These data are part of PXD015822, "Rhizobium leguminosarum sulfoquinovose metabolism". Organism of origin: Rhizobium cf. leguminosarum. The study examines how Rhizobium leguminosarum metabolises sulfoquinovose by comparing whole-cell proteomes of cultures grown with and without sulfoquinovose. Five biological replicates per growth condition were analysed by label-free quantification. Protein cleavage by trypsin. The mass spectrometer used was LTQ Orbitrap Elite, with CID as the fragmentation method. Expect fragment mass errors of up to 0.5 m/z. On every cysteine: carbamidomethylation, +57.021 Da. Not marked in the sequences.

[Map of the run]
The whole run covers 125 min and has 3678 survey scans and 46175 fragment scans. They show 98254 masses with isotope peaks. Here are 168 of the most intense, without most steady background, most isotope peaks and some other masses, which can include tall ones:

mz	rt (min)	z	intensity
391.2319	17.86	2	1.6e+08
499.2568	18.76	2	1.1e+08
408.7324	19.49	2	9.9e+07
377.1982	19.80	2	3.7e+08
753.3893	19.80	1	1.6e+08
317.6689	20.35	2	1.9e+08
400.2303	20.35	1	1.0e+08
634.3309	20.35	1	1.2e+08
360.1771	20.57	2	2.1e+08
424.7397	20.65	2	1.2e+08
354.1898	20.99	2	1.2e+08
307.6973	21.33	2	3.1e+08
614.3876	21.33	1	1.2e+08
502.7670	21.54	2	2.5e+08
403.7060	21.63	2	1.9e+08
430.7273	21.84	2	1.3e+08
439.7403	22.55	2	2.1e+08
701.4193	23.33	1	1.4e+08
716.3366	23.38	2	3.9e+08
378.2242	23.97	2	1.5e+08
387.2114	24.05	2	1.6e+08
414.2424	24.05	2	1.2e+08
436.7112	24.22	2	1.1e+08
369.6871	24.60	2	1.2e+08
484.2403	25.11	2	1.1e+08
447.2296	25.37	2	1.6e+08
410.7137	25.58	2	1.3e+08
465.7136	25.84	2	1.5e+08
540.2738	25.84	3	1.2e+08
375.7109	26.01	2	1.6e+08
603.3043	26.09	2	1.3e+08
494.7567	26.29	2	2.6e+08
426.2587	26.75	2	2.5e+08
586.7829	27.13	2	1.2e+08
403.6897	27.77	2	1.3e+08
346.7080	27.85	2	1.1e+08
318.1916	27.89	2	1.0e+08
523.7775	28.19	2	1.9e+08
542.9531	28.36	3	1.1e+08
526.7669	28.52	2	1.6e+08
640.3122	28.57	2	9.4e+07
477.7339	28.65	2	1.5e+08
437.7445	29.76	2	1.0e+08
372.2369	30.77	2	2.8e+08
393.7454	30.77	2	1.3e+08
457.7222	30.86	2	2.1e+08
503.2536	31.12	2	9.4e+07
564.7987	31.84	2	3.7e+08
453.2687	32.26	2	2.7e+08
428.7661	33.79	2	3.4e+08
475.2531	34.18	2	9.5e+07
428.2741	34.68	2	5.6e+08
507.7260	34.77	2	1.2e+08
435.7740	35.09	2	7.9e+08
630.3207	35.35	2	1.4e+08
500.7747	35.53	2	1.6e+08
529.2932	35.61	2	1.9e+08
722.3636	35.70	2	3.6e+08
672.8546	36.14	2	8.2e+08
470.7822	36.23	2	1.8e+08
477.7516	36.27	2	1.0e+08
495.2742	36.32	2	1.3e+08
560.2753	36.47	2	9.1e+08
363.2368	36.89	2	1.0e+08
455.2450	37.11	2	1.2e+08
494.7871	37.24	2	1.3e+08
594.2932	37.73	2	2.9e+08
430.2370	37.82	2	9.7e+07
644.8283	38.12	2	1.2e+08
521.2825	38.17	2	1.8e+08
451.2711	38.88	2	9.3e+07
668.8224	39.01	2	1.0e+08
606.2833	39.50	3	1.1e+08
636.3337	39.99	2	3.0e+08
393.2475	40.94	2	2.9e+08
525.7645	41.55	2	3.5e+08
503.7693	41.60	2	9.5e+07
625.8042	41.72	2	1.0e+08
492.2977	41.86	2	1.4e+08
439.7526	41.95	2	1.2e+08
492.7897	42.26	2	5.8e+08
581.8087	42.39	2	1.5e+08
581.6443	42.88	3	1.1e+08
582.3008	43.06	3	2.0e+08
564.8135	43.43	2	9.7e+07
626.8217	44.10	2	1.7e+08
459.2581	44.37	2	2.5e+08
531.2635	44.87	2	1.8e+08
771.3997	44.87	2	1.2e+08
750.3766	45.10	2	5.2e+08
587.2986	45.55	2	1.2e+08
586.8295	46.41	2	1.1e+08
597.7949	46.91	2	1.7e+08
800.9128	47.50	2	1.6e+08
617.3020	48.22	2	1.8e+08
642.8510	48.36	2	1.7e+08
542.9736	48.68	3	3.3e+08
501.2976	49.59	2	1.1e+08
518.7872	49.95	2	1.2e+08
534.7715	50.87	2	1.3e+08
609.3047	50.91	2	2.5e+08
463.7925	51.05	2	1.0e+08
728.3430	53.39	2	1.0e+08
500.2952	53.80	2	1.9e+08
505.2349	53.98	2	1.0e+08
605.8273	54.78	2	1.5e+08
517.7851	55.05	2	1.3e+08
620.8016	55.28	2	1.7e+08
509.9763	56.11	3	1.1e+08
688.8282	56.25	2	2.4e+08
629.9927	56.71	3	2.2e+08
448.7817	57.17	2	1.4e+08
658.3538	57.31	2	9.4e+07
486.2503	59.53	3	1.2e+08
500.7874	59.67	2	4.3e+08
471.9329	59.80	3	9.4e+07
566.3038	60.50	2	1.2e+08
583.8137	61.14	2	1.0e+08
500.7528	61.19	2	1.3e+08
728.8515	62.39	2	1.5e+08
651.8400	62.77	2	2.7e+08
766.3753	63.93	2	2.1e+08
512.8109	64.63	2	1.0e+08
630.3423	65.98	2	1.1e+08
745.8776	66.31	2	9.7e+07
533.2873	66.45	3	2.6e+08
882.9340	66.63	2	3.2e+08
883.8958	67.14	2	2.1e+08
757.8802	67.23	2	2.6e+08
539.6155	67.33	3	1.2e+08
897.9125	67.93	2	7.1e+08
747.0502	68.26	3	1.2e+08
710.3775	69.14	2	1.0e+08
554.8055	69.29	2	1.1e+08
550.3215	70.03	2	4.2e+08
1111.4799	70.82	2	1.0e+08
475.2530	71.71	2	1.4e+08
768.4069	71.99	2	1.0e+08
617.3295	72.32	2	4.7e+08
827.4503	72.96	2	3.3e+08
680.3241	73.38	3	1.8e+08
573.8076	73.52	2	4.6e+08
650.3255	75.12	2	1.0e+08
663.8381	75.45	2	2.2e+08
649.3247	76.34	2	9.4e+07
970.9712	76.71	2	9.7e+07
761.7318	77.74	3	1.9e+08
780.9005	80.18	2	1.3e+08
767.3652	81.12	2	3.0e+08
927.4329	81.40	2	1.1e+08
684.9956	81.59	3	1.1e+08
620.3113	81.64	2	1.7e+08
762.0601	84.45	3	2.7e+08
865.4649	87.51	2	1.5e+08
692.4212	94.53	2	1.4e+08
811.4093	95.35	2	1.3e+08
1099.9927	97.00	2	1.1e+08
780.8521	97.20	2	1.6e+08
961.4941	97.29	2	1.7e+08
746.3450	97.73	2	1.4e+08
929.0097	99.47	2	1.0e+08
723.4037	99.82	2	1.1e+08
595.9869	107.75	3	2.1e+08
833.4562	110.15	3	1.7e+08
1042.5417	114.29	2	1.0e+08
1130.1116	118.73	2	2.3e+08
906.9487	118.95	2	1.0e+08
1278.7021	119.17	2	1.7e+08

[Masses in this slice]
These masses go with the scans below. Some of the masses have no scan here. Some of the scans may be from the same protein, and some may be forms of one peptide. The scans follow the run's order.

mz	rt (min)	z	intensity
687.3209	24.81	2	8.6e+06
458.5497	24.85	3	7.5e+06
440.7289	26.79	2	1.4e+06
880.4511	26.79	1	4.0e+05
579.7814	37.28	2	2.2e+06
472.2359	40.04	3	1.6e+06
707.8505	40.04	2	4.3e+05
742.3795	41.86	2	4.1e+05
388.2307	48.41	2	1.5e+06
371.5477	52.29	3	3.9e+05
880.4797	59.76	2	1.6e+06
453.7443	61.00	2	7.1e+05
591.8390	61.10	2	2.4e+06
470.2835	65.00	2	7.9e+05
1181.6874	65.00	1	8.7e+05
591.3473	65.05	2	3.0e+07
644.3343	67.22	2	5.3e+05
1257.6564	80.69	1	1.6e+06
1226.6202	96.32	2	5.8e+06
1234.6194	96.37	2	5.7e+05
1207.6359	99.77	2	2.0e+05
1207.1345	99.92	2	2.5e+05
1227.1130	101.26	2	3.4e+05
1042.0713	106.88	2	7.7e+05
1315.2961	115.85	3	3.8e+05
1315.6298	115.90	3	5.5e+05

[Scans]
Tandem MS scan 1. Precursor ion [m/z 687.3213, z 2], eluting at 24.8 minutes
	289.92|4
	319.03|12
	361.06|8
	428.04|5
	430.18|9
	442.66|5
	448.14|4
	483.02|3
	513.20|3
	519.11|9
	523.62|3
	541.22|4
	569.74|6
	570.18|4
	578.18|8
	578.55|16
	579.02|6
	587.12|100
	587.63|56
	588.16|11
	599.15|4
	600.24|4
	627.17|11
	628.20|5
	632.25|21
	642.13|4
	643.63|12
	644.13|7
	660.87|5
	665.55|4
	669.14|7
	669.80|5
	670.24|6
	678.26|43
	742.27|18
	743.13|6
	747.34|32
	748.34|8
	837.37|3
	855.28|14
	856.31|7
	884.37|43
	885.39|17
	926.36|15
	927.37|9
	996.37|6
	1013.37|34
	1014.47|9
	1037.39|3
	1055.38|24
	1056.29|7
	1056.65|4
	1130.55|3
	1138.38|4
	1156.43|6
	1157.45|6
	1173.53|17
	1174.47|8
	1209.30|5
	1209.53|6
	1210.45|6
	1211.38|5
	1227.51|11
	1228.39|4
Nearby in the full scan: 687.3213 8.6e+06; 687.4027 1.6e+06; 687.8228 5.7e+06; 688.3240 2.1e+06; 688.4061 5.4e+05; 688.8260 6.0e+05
Peaks accounted for:
- 319.03: y3 +TAK
- 448.14: y4 +E
- 519.11: y5 +A
- 632.25: y6 +L
- 747.34: y7 +D
- 884.37: y8 +H
- 442.66: y8++
- 1013.37: y9 +E
- 1173.53: y10 +C
- 587.12: y10++
- 643.63: y11++ +L
- 361.06: b3 +SLC
- 627.17: b5 +EH
- 742.27: b6 +D
- 855.28: b7 +L
- 926.36: b8 +A
- 1055.38: b9 +E
- 1227.51: b11 +TA
- 430.18: y4-H2O
- 996.37: y9-NH3
- 578.18: y10-H2O++
- 837.37: b7-H2O
- 1037.39: b9-H2O
- 1138.38: b10-H2O
- 1209.53: b11-H2O
- 599.15: a5
- 678.26: precursor-H2O++
- 628.20: b5 M+1
- 743.13: b6 M+1
- 748.34: y7 M+1
- 856.31: b7 M+1
- 885.39: y8 M+1
- 927.37: b8 M+1
- 1014.47: y9 M+1
- 1056.29: b9 M+1
- 1174.47: y10 M+1
- 1228.39: b11 M+1
Match: SLCEHDLAETAK
Conf.: firm
Source protein: Phosphoglycerate kinase (pgk, A0A7Y2R194, Rhizobium laguerreae)

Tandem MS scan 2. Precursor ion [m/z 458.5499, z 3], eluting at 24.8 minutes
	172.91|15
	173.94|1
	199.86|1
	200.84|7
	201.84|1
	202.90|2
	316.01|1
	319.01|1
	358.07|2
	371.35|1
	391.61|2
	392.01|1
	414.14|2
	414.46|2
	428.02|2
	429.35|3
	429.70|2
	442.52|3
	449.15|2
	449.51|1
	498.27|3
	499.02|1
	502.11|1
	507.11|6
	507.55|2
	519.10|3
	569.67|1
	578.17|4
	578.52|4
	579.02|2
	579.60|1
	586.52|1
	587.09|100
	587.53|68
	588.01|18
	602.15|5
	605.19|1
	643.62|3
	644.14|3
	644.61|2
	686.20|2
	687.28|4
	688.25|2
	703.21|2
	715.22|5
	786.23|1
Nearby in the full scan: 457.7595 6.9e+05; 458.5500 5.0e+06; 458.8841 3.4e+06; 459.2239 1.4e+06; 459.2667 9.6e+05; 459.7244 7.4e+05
Peaks accounted for:
- 507.55: y9++
- 587.09: y10++ +C
- 644.14: y11++ +L
- 172.91: a2
Match: SLCEHDLAETAK
Conf.: firm
Source protein: Phosphoglycerate kinase (pgk, A0A7Y2R194, Rhizobium laguerreae)

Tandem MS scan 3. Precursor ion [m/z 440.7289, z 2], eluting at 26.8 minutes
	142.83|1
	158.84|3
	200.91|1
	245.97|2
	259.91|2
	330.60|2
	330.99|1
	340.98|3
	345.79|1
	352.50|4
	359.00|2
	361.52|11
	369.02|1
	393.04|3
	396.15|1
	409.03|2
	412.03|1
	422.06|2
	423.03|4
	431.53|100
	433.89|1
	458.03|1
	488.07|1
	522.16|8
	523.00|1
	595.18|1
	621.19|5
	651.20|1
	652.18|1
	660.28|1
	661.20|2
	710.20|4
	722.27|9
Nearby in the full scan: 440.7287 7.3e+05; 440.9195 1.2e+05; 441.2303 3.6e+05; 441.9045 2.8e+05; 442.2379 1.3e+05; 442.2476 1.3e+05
Peaks accounted for:
- 393.04: y3 +FAR
- 522.16: y4 +E
- 621.19: y5 +V
- 722.27: y6 +T
- 361.52: y6++
- 158.84: b2 +SA
- 259.91: b3 +T
- 352.50: y6-H2O++
- 340.98: b4-H2O
- 431.53: precursor-H2O++
- 523.00: y4 M+1
Match: SATVEFAR
Conf.: firm
Source protein: Diaminopimelate epimerase (dapF, A0A154IP03, Rhizobium leguminosarum)

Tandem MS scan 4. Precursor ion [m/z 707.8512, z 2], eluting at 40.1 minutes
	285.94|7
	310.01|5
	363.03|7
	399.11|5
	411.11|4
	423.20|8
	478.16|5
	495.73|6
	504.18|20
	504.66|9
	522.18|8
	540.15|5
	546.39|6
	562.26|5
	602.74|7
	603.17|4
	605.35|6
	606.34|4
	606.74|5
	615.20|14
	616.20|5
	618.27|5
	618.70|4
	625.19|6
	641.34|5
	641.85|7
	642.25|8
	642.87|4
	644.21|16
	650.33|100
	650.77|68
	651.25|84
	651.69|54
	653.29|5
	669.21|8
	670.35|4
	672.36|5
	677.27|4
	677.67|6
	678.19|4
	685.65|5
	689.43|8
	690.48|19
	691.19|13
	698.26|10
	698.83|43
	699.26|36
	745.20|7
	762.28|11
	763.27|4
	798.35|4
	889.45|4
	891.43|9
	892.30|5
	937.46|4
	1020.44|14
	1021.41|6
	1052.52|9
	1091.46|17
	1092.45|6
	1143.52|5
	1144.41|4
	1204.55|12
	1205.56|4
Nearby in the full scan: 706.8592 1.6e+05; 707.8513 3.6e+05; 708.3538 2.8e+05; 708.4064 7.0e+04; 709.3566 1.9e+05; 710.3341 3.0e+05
Peaks accounted for:
- 478.16: y4
- 615.20: y5 +H
- 762.28: y6 +F
- 891.43: y7 +E
- 1020.44: y8 +E
- 1091.46: y9 +A
- 546.39: y9++
- 1204.55: y10 +L
- 602.74: y10++
- 653.29: b6
- 937.46: b8 +FH
- 1052.52: b9 +D
- 698.83: precursor-H2O++
- 616.20: y5 M+1
- 763.27: y6 M+1
- 892.30: y7 M+1
- 1021.41: y8 M+1
- 1092.45: y9 M+1
- 1205.56: y10 M+1
Match: IPLAEEFHDTSR
Conf.: firm
Source protein: Diaminopimelate epimerase (dapF, A0A154IP03, Rhizobium leguminosarum)

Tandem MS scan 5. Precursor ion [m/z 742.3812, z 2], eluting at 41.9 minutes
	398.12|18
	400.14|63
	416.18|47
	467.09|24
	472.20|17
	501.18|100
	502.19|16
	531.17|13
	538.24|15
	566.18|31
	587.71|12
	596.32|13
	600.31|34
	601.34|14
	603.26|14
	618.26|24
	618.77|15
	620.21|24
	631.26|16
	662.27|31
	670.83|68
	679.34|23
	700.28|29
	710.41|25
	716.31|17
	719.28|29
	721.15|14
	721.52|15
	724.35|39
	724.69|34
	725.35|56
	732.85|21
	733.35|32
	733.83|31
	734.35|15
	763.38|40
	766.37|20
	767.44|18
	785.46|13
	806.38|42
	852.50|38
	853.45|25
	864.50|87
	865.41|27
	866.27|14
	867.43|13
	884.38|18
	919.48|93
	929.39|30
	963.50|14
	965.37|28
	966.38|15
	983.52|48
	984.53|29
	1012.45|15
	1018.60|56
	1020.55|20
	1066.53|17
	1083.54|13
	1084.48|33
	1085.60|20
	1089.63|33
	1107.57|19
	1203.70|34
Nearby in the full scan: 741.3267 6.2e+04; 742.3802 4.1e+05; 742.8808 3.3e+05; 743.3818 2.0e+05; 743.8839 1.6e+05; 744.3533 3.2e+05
Peaks accounted for: no assignments
Match: no confident match

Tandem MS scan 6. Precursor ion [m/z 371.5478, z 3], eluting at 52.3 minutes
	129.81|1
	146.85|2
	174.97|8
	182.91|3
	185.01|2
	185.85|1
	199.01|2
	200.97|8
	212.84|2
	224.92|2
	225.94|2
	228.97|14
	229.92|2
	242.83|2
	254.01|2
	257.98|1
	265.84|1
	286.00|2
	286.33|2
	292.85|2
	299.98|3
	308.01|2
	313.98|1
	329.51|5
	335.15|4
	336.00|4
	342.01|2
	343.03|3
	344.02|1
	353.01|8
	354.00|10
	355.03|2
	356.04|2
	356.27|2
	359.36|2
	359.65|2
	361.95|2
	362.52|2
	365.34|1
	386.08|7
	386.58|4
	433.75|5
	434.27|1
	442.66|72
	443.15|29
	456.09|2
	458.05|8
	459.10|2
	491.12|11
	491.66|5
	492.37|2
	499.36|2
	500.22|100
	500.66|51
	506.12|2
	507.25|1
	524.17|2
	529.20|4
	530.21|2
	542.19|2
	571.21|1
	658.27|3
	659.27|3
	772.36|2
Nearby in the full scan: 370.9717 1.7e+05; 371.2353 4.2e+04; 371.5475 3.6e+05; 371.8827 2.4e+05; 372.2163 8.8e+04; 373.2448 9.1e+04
Peaks accounted for:
- 174.97: y1 +R
- 442.66: y8++
- 491.12: y9++ +P
- 228.97: b2 +MP
- 343.03: b3 +N
- 200.97: a2
Match: MPNIAALRAR
Conf.: tentative
Source protein: Type IV secretion system protein virB4 (ELI03_29470, A0A4Q8XRF1, Rhizobium leguminosarum), if the peptide is right

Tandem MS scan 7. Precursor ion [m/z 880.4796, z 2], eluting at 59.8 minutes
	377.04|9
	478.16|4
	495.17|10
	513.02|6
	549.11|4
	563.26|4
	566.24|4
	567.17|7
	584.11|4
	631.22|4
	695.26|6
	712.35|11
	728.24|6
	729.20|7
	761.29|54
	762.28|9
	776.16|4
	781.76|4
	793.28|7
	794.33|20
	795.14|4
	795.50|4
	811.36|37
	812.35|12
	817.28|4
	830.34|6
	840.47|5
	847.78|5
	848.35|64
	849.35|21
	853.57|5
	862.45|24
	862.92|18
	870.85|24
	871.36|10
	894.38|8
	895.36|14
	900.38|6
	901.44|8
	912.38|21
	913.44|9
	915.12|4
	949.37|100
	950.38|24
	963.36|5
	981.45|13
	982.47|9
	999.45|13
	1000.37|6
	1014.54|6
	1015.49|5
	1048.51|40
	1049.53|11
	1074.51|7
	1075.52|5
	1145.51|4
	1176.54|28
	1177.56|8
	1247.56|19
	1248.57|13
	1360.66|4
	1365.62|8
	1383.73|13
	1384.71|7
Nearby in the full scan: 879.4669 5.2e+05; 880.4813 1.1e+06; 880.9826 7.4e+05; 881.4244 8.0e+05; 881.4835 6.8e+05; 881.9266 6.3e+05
Peaks accounted for:
- 377.04: y3 +TTR
- 563.26: y5 +SV
- 761.29: y7 +PT
- 848.35: y8 +S
- 949.37: y9 +T
- 1048.51: y10 +V
- 1176.54: y11 +Q
- 1247.56: y12 +A
- 1360.66: y13 +L
- 584.11: b6
- 712.35: b7 +Q
- 811.36: b8 +V
- 912.38: b9 +T
- 999.45: b10 +S
- 1383.73: b14
- 830.34: y8-H2O
- 495.17: b5-H2O
- 566.24: b6-H2O
- 567.17: b6-NH3
- 695.26: b7-NH3
- 793.28: b8-H2O
- 794.33: b8-NH3
- 894.38: b9-H2O
- 895.36: b9-NH3
- 981.45: b10-H2O
- 1365.62: b14-H2O
- 871.36: precursor-H2O++
- 762.28: y7 M+1
- 795.14: b8-NH3 M+1
- 812.35: b8 M+1
- 849.35: y8 M+1
- 913.44: b9 M+1
- 950.38: y9 M+1
- 1000.37: b10 M+1
- 1049.53: y10 M+1
- 1177.56: y11 M+1
- 1248.57: y12 M+1
- 1384.71: b14 M+1
Match: ANITLAQVTSPTSVTTR
Conf.: firm
Source protein: Diaminopimelate epimerase (dapF, A0A154IP03, Rhizobium leguminosarum)

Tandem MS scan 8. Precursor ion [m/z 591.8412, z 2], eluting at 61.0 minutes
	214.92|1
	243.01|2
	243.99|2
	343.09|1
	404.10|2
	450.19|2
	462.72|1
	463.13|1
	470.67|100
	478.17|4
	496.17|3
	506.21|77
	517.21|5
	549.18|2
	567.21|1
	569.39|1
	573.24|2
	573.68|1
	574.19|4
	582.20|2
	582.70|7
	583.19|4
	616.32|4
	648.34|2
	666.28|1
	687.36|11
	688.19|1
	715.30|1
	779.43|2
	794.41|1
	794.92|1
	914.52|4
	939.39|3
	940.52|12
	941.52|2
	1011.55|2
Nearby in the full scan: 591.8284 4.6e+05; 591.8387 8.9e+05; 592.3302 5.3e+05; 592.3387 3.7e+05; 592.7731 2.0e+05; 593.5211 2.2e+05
Peaks accounted for:
- 404.10: y4
- 517.21: y5 +L
- 616.32: y6 +V
- 687.36: y7 +A
- 940.52: y10 +PGV
- 470.67: y10++
- 496.17: b5
- 567.21: b6 +A
- 666.28: b7 +V
- 779.43: b8 +L
- 478.17: b5-H2O
- 549.18: b6-H2O
- 648.34: b7-H2O
- 582.70: precursor-H2O++
- 688.19: y7 M+1
- 941.52: y10 M+1
Match: ELPGVAVLN[Deamidated]AAK
Conf.: fair
Source protein: Phosphoglycerate kinase (pgk, A0A7Y2R194, Rhizobium laguerreae), if the peptide is right

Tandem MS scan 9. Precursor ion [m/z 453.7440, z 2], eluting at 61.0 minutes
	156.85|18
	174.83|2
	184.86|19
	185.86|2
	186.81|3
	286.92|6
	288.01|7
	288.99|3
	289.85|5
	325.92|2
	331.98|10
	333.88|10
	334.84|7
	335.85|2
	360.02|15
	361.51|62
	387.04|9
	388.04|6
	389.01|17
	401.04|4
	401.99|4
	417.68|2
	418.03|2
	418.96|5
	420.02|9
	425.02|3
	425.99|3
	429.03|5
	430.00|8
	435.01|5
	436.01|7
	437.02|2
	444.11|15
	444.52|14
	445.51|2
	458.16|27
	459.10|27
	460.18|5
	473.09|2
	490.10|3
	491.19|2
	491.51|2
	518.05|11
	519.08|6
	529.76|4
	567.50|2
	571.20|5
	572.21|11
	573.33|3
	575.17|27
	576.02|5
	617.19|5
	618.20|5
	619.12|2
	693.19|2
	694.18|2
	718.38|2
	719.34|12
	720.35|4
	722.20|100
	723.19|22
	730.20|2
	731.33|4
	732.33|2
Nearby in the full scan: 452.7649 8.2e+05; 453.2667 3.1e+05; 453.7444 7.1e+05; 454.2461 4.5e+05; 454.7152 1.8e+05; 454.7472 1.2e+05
Peaks accounted for:
- 389.01: y3 +VDR
- 575.17: y4 +W
- 288.01: y4++
- 722.20: y5 +F
- 361.51: y5++
- 184.86: b2 +AI
- 331.98: b3 +F
- 518.05: b4 +W
- 617.19: b5 +V
- 490.10: a4
- 156.85: y1-H2O or a2
- 444.52: precursor-H2O++
- 576.02: y4 M+1
- 723.19: y5 M+1
Match: AIFWVDR
Conf.: firm
Source protein: Diaminopimelate epimerase (dapF, A0A154IP03, Rhizobium leguminosarum)

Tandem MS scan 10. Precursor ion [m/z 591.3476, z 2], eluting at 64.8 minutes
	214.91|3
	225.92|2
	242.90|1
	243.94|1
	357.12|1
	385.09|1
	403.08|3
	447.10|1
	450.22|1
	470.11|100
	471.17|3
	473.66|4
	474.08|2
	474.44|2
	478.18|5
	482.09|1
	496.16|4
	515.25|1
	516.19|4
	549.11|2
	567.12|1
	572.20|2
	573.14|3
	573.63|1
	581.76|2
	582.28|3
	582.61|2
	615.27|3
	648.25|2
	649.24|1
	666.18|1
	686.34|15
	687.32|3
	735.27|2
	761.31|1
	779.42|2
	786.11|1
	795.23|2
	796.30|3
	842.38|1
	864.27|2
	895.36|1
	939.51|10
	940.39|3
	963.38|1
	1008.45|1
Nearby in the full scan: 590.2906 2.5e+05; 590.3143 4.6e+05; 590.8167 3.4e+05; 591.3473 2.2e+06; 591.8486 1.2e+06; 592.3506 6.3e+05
Peaks accounted for:
- 403.08: y4
- 516.19: y5 +L
- 615.27: y6 +V
- 686.34: y7 +A
- 939.51: y10 +PGV
- 470.11: y10++
- 496.16: b5
- 478.18: b5-H2O
- 549.11: b6-H2O
- 214.91: a2
- 582.28: precursor-H2O++
- 687.32: y7 M+1
- 940.39: y10 M+1
Match: ELPGVAVLNAAK
Conf.: firm
Source protein: Phosphoglycerate kinase (pgk, A0A7Y2R194, Rhizobium laguerreae)

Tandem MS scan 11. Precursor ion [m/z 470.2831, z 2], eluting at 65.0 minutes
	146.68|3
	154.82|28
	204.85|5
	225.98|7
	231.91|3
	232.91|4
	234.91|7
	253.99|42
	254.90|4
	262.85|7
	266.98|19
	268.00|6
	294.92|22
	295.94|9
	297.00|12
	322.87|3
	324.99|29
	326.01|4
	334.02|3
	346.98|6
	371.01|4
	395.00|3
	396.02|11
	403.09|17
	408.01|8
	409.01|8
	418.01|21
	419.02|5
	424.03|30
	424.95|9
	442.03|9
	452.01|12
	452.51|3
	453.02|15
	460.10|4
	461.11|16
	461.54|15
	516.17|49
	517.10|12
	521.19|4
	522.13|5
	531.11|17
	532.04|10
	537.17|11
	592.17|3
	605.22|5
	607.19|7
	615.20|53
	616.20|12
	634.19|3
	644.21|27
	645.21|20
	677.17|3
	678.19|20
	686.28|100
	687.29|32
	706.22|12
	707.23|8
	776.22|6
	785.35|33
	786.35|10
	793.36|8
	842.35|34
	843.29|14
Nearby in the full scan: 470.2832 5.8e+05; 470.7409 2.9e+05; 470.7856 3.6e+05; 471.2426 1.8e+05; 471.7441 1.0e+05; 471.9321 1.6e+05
Compared with scan 10, this peptide measures about 242.13 Da lighter. Recurring here: scan 10's y4, y5, y6 and y7. Moved by the same mass: that scan's b5 to 253.99 (b3 here).
Peaks accounted for:
- 403.09: y4
- 516.17: y5 +L
- 615.20: y6 +V
- 686.28: y7 +A
- 785.35: y8 +V
- 842.35: y9 +G
- 154.82: b2 +PG
- 253.99: b3 +V
- 324.99: b4 +A
- 424.03: b5 +V
- 537.17: b6 +L
- 793.36: b9 +NAA
- 634.19: b7-NH3
- 776.22: b9-NH3
- 225.98: a3
- 297.00: a4
- 461.11: precursor-H2O++
- 424.95: b5 M+1
- 517.10: y5 M+1
- 616.20: y6 M+1
- 687.29: y7 M+1
- 786.35: y8 M+1
- 843.29: y9 M+1
Match: PGVAVLNAAK
Conf.: firm
Source protein: Phosphoglycerate kinase (pgk, A0A7Y2R194, Rhizobium laguerreae)

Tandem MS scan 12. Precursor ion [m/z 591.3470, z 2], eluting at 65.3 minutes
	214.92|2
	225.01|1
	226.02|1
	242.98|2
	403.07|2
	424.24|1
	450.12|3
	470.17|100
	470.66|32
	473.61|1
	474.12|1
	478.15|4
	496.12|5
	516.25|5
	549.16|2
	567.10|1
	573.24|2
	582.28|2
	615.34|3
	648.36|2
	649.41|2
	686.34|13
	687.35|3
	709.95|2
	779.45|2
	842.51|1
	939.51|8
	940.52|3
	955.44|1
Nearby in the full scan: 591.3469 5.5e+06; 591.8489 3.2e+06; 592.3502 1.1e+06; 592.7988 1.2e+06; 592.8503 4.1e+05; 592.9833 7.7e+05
Same precursor as scan 10. The peaks in common include that scan's b5, y4, y5, y6, y7, y10 and y10++.
Peaks accounted for:
- 403.07: y4
- 516.25: y5 +L
- 615.34: y6 +V
- 686.34: y7 +A
- 939.51: y10 +PGV
- 470.17: y10++
- 496.12: b5
- 779.45: b8 +AVL
- 478.15: b5-H2O
- 687.35: y7 M+1
- 940.52: y10 M+1
Match: ELPGVAVLNAAK
Conf.: firm
Source protein: Phosphoglycerate kinase (pgk, A0A7Y2R194, Rhizobium laguerreae)

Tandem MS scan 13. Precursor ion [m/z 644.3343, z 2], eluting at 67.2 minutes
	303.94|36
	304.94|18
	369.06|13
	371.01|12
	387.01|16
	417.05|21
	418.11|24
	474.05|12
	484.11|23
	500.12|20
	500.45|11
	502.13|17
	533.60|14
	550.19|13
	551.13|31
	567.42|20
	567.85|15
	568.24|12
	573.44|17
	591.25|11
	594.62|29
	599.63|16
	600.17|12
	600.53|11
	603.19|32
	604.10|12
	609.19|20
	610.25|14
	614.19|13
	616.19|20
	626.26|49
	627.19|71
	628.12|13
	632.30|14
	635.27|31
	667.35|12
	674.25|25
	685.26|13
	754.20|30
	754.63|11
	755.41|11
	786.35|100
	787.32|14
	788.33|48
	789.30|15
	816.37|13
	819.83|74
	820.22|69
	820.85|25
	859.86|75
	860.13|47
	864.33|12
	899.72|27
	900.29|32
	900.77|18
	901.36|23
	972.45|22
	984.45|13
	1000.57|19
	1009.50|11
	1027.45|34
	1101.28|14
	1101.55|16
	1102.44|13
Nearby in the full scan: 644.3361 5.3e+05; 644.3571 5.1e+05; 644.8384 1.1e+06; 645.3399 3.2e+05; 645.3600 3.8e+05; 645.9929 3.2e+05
Peaks accounted for:
- 303.94: y2 +ER
- 417.05: y3 +I
- 603.19: y4 +W
- 674.25: y5 +A
- 788.33: y6 +N
- 901.36: y7 +I
- 972.45: y8 +A
- 1101.55: y9 +E
- 551.13: y9++
- 387.01: b4
- 500.12: b5 +I
- 614.19: b6 +N
- 685.26: b7 +A
- 984.45: b9 +WI
- 369.06: b4-H2O
- 635.27: precursor-H2O++
- 604.10: y4 M+1
- 789.30: y6 M+1
- 1102.44: y9 M+1
Match: SVEAINAWIER
Conf.: firm
Source protein: Phosphoglycerate kinase (pgk, A0A7Y2R194, Rhizobium laguerreae)

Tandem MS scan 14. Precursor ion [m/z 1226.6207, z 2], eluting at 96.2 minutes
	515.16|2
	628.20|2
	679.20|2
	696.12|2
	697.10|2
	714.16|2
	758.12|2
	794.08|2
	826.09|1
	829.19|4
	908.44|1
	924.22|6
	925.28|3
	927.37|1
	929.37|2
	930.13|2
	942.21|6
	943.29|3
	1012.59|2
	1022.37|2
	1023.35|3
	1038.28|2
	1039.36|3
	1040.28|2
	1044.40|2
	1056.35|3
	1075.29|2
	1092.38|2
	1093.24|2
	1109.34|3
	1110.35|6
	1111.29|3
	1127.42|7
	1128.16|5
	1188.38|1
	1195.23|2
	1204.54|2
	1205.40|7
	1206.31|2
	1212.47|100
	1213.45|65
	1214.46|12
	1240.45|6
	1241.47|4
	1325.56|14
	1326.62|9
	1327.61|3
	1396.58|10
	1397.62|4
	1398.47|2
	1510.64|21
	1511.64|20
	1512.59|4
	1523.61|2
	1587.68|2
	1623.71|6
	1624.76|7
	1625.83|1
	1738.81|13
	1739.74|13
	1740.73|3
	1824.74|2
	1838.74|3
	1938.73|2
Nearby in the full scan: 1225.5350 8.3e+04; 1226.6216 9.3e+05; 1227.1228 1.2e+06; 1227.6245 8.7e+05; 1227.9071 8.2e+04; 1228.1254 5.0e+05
Peaks accounted for:
- 515.16: y5
- 628.20: y6 +L
- 929.37: y9 +AMV
- 1044.40: y10 +D
- 1212.47: y12 +PA
- 1325.56: y13 +I
- 1396.58: y14 +A
- 1510.64: y15 +N
- 1623.71: y16 +I
- 1738.81: y17 +D
- 1938.73: y19 +TV
- 714.16: b8
- 829.19: b9 +D
- 942.21: b10 +I
- 1056.35: b11 +N
- 1127.42: b12 +A
- 1240.45: b13 +I
- 1523.61: b16 +PAD
- 1824.74: b19 +AMV
- 697.10: b8-NH3
- 924.22: b10-H2O
- 1038.28: b11-H2O
- 1039.36: b11-NH3
- 1109.34: b12-H2O
- 1110.35: b12-NH3
- 943.29: b10 M+1
- 1040.28: b11-NH3 M+1
- 1111.29: b12-NH3 M+1
- 1213.45: y12 M+1
- 1241.47: b13 M+1
- 1326.62: y13 M+1
- 1397.62: y14 M+1
- 1511.64: y15 M+1
- 1624.76: y16 M+1
- 1739.74: y17 M+1
Match: AGAANETVDINAIPADAMVLDVGPK
Conf.: good
Source protein: Phosphoglycerate kinase (pgk, A0A7Y2R194, Rhizobium laguerreae)

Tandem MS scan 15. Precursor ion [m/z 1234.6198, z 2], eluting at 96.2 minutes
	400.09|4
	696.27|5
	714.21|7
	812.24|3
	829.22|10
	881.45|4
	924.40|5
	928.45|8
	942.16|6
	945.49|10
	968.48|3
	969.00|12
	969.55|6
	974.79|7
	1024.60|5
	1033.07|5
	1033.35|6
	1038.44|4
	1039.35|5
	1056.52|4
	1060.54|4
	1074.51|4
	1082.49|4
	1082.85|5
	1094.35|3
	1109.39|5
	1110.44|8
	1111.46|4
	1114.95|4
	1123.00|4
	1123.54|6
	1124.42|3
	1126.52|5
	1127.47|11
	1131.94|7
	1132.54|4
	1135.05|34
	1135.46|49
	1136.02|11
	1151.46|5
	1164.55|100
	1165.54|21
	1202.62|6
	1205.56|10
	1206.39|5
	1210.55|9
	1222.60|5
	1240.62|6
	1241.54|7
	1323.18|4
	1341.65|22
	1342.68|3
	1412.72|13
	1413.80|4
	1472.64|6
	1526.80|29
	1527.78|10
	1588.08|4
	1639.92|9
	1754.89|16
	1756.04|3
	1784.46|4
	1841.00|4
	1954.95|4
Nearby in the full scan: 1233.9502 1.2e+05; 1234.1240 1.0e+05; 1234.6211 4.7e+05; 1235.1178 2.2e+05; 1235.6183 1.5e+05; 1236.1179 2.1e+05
Against scan 14, the neutral mass is about 16.00 Da heavier. The peaks in common include that scan's b8, b9, b11, b12 and b13. Moved by the same mass: scan 14's b19 to 1841.00, y9 to 945.49, y10 to 1060.54, y13 to 1341.65, y14 to 1412.72.
Peaks accounted for:
- 945.49: y9
- 1060.54: y10 +D
- 1341.65: y13 +IPA
- 1412.72: y14 +A
- 1526.80: y15 +N
- 1639.92: y16 +I
- 1754.89: y17 +D
- 1954.95: y19 +TV
- 1135.46: y22++ +ANE
- 714.21: b8
- 829.22: b9 +D
- 1056.52: b11 +IN
- 1127.47: b12 +A
- 1240.62: b13 +I
- 1841.00: b19
- 928.45: y9-NH3
- 1210.55: y12-H2O
- 969.00: y19-H2O++
- 696.27: b8-H2O
- 812.24: b9-NH3
- 924.40: b10-H2O
- 1038.44: b11-H2O
- 1039.35: b11-NH3
- 1110.44: b12-NH3
- 1222.60: b13-H2O
- 1111.46: b12-NH3 M+1
- 1342.68: y13 M+1
- 1413.80: y14 M+1
- 1527.78: y15 M+1
- 1756.04: y17 M+1
Match: AGAANETVDINAIPADAM[Oxidation]VLDVGPK
Conf.: firm
Source protein: Phosphoglycerate kinase (pgk, A0A7Y2R194, Rhizobium laguerreae)

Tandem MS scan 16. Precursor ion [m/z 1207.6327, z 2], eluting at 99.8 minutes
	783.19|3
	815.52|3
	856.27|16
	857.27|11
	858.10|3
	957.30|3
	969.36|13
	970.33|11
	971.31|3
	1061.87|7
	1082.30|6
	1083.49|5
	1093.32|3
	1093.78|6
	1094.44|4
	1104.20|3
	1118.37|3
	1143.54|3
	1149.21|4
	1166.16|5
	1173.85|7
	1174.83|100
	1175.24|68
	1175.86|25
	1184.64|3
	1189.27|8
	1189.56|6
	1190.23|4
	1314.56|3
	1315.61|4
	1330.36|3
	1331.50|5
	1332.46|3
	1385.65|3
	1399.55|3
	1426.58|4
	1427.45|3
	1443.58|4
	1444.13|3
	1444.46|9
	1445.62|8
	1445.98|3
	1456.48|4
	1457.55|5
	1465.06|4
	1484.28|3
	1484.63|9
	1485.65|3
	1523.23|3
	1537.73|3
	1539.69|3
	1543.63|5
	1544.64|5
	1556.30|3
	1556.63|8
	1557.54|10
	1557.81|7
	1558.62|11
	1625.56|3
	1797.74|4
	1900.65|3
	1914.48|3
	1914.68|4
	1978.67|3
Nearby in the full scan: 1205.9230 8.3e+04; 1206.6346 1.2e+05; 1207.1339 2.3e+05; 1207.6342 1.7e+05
Peaks accounted for:
- 856.27: y8
- 1082.30: y10 +IL
- 1797.74: y18
- 1331.50: b13
- 1444.46: b14 +I
- 1557.54: b15 +L
- 1537.73: y15-NH3
- 1314.56: b13-NH3
- 1539.69: b15-H2O
- 969.36: y9 or b10-H2O
- 1083.49: y10 M+1
- 1332.46: b13 M+1
- 1445.62: b14 M+1
Match: Q[Deamidated]IMIEAATAGCAIILPEDGVIAR via the M+1 peak
Conf.: speculative
Runners-up: QIMIEAATAGCAIILPEDGVIAR via the M+2 peak - speculative
A deamidated peptide is hard to tell from a heavier isotope of the unmodified one.
Source protein: Phosphoglycerate kinase (pgk, A0A7Y2R194, Rhizobium laguerreae), if the peptide is right

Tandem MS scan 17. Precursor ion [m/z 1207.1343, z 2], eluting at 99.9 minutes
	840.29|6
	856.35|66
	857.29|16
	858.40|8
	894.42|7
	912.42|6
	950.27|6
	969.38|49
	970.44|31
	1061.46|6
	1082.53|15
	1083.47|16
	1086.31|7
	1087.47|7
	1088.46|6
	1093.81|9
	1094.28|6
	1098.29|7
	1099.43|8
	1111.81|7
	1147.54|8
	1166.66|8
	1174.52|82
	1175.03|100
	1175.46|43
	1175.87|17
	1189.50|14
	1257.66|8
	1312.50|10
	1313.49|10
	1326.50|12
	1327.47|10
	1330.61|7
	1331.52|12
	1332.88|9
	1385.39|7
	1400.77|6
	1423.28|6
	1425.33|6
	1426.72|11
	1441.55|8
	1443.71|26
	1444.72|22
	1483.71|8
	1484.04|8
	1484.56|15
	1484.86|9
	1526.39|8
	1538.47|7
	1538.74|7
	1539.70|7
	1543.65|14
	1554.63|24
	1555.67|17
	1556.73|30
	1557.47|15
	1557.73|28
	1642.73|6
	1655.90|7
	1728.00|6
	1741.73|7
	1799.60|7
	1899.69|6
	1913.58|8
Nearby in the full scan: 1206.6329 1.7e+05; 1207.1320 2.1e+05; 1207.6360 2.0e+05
Peaks accounted for:
- 856.35: y8
- 1082.53: y10 +IL
- 1426.72: y13 +CAI
- 1483.71: y14 +G
- 1554.63: y15 +A
- 1655.90: y16 +T
- 858.40: b8
- 1330.61: b13
- 1443.71: b14 +I
- 1556.73: b15 +L
- 840.29: b8-H2O
- 912.42: b9-NH3
- 1312.50: b13-H2O
- 1538.74: b15-H2O
- 1189.50: a12
- 969.38: y9 or b10-NH3
- 857.29: y8 M+1
- 1313.49: b13-H2O M+1
- 1444.72: b14 M+1
- 1555.67: y15 M+1
Match: QIMIEAATAGCAIILPEDGVIAR via the M+1 peak
Conf.: good
Source protein: Phosphoglycerate kinase (pgk, A0A7Y2R194, Rhizobium laguerreae)

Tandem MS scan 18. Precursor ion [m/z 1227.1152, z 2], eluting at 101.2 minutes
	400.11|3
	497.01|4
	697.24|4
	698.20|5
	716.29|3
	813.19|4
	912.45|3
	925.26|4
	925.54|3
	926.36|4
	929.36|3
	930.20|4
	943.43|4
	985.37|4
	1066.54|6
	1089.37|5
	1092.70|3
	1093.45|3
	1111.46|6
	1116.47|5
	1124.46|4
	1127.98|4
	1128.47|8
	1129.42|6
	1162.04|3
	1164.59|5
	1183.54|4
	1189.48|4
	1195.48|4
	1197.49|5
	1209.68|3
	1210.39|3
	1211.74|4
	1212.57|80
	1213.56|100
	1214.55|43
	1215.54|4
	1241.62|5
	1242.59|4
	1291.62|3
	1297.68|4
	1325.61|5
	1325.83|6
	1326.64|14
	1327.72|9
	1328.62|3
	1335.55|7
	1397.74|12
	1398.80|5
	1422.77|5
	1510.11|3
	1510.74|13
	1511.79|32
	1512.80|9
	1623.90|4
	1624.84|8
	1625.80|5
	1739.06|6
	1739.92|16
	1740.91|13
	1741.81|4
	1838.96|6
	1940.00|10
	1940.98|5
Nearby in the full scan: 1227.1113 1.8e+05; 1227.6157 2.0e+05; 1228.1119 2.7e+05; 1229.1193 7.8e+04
Peaks accounted for:
- 400.11: y4
- 1212.57: y12
- 1325.83: y13 +I
- 1511.79: y15 +DA
- 1624.84: y16 +I
- 1739.92: y17 +D
- 1838.96: y18 +V
- 1940.00: y19 +T
- 1128.47: b12
- 1241.62: b13 +I
- 912.45: y9-NH3
- 697.24: b8-NH3
- 925.54: b10-NH3
- 1111.46: b12-NH3
- 1213.56: a13
- 1129.42: b12 M+1
- 1242.59: b13 M+1
- 1512.80: y15 M+1
- 1625.80: y16 M+1
- 1740.91: y17 M+1
- 1940.98: y19 M+1
Match: AGAANETVDIDAIPADAMVLDVGPK
Conf.: good
Source protein: Phosphoglycerate kinase (pgk, A0A7Y2R194, Rhizobium laguerreae) (or a close relative)

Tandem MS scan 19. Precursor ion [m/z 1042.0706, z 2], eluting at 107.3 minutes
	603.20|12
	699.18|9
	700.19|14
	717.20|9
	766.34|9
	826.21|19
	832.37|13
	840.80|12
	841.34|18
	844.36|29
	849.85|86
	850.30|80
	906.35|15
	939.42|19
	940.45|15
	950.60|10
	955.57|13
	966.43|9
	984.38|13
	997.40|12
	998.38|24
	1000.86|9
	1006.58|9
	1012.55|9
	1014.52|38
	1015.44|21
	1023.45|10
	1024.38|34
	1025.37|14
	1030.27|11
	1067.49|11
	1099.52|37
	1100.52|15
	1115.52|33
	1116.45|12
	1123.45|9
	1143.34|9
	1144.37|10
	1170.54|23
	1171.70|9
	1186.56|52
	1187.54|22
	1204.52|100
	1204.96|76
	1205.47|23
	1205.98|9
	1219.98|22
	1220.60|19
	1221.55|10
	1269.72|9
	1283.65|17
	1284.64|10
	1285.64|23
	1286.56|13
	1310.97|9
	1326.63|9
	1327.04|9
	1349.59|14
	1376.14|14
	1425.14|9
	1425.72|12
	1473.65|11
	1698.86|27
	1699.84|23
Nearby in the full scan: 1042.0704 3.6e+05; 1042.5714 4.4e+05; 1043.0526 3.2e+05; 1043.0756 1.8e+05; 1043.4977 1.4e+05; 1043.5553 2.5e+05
Peaks accounted for:
- 603.20: y5
- 844.36: y7 +QI
- 1014.52: y9 +GI
- 1115.52: y10 +T
- 1186.56: y11 +A
- 1285.64: y12 +V
- 1473.65: y14 +ST
- 1698.86: y16 +PQ
- 849.85: y16++
- 1006.58: y19++ +LSL
- 939.42: y8-H2O
- 1349.59: b14-H2O
- 1015.44: y9 M+1
- 1116.45: y10 M+1
- 1187.54: y11 M+1
- 1286.56: y12 M+1
- 1699.84: y16 M+1
Match: ALSLPQSTVATGIQILEDAR
Conf.: firm
Source protein: ArsR/SmtB family transcription factor (A4A59_031395, A0ACD5FFN1, Rhizobium leguminosarum)

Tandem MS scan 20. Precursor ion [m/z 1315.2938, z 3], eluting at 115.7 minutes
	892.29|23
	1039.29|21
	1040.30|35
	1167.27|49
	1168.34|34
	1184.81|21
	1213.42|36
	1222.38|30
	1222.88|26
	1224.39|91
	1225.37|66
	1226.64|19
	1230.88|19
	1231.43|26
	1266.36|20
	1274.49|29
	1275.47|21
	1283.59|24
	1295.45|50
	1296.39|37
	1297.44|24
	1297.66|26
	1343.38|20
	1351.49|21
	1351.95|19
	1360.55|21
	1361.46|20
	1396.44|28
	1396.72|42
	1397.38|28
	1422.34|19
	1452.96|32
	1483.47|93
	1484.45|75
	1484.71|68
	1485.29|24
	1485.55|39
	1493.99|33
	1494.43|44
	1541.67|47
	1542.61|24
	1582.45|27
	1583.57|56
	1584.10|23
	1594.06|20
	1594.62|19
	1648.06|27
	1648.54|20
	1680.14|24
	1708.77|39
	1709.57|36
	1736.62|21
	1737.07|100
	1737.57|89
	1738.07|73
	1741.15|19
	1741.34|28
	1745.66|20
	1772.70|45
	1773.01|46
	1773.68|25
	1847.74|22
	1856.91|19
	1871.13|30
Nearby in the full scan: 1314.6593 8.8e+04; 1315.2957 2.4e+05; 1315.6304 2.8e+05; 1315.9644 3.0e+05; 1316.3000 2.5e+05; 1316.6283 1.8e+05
Peaks accounted for:
- 892.29: y7
- 1039.29: y8 +F
- 1167.27: y10 +GA
- 1224.39: y11 +G
- 1295.45: y12 +A
- 1396.72: y13 +T
- 1483.47: y14 +S
- 1582.45: y15 +V
- 1745.66: y16 +Y
- 1493.99: y29++
- 1594.06: y31++ +TV
- 1680.14: y33++ +GD
- 1708.77: y34++ +G
- 1737.07: y35++ +G
- 1772.70: y36++ +A
- 1343.38: b15
- 1231.43: b26++
- 1274.49: b27++ +S
- 1360.55: b29++ +TA
- 1452.96: b32++ +GGA
- 1583.57: b34++ +FL
- 1648.06: b35++ +E
- 1741.15: b36++ +W
- 1871.13: b38++ +ME
- 1351.49: b29-H2O++
- 1168.34: y10 M+1
- 1225.37: y11 M+1
- 1296.39: y12 M+1
- 1484.45: y14 M+1
Match: LTSVAGGGDTVSALNHAGVADGFTYVSTAGGAFLEWMEGK
Conf.: firm
Source protein: Phosphoglycerate kinase (pgk, A0A7Y2R194, Rhizobium laguerreae)

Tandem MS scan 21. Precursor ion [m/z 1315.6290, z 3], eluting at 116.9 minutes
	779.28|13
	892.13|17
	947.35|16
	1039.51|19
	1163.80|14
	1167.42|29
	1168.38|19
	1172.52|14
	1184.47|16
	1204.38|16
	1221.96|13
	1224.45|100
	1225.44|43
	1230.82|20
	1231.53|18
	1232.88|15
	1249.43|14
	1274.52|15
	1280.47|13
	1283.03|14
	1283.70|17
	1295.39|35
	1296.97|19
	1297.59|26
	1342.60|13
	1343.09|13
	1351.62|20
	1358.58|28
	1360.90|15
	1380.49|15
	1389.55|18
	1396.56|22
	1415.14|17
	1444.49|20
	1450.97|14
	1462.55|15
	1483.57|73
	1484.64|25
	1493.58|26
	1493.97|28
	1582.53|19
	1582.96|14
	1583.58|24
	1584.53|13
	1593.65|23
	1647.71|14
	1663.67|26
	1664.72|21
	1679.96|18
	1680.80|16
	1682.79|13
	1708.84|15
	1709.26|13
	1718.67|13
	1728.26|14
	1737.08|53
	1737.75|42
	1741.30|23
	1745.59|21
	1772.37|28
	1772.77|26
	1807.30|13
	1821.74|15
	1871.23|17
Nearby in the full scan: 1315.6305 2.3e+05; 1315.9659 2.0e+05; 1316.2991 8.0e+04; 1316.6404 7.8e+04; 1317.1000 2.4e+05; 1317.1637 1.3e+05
Peaks accounted for:
- 779.28: y6
- 1039.51: y8 +FL
- 1167.42: y10 +GA
- 1224.45: y11 +G
- 1295.39: y12 +A
- 1396.56: y13 +T
- 1483.57: y14 +S
- 1582.53: y15 +V
- 1745.59: y16 +Y
- 1493.58: y29++
- 1593.65: y31++ +TV
- 1679.96: y33++ +GD
- 1737.08: y35++ +GG
- 1772.37: y36++ +A
- 1821.74: y37++ +V
- 947.35: b21++
- 1231.53: b26++
- 1274.52: b27++ +S
- 1360.90: b29++ +TA
- 1389.55: b30++ +G
- 1647.71: b35++
- 1871.23: b38++ +WME
- 1172.52: b25-H2O++
- 1221.96: b26-H2O++
- 1351.62: b29-H2O++
- 1225.44: y11 M+1
- 1484.64: y14 M+1
Match: LTSVAGGGDTVSALNHAGVADGFTYVSTAGGAFLEWMEGK via the M+1 peak
Conf.: tentative
Runners-up: LTSVAGGGDTVSALN[Deamidated]HAGVADGFTYVSTAGGAFLEWMEGK - tentative
A deamidated peptide is hard to tell from a heavier isotope of the unmodified one.
Source protein: Phosphoglycerate kinase (pgk, A0A7Y2R194, Rhizobium laguerreae)

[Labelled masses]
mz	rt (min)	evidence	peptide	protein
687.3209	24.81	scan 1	SLCEHDLAETAK	pgk
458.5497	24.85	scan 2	SLCEHDLAETAK	pgk
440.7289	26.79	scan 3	SATVEFAR	dapF
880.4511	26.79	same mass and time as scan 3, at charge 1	SATVEFAR	dapF
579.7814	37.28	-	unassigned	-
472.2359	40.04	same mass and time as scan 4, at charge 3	IPLAEEFHDTSR	dapF
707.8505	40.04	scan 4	IPLAEEFHDTSR	dapF
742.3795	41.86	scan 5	unassigned	-
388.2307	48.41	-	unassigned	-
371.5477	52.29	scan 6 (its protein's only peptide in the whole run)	MPNIAALRAR (uncertain)	Type IV secretion system protein virB4 (A0A4Q8XRF1), if the peptide is right (rests on one peptide)
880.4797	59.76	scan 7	ANITLAQVTSPTSVTTR	dapF
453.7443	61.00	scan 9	AIFWVDR	dapF
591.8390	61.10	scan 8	ELPGVAVLN[Deamidated]AAK (uncertain)	pgk, if the peptide is right
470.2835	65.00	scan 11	PGVAVLNAAK	pgk
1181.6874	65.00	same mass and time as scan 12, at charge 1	ELPGVAVLNAAK	pgk
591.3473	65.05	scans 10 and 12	ELPGVAVLNAAK	pgk
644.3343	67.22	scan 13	SVEAINAWIER	pgk
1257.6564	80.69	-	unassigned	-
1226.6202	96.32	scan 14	AGAANETVDINAIPADAMVLDVGPK	pgk
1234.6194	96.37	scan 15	AGAANETVDINAIPADAM[Oxidation]VLDVGPK	pgk
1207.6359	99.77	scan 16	Q[Deamidated]IMIEAATAGCAIILPEDGVIAR via the M+1 peak (only a guess)	pgk, if the peptide is right
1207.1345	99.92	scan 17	QIMIEAATAGCAIILPEDGVIAR via the M+1 peak	pgk
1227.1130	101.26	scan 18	AGAANETVDIDAIPADAMVLDVGPK	pgk (or a close relative)
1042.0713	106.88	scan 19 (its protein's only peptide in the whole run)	ALSLPQSTVATGIQILEDAR	ArsR/SmtB family transcription factor (A0ACD5FFN1) (rests on one peptide)
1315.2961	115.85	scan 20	LTSVAGGGDTVSALNHAGVADGFTYVSTAGGAFLEWMEGK	pgk
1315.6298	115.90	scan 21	LTSVAGGGDTVSALNHAGVADGFTYVSTAGGAFLEWMEGK via the M+1 peak (uncertain)	pgk

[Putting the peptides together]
- Scans 1, 2, 10, 11, 12, 13, 14, 15, 17, 18, 20 and 21: 8 peptides of Phosphoglycerate kinase (pgk, A0A7Y2R194, Rhizobium laguerreae). These scans cover residues 256-290, 294-329 and 367-418 of its 418 residues. 1 of the peptides could also come from a close relative. Scans 8 and 16 may belong here too.
- Scans 3, 4, 7 and 9: 4 peptides of Diaminopimelate epimerase (dapF, A0A154IP03, Rhizobium leguminosarum). These scans cover residues 2-9, 129-140, 166-172 and 196-212 of its 301 residues.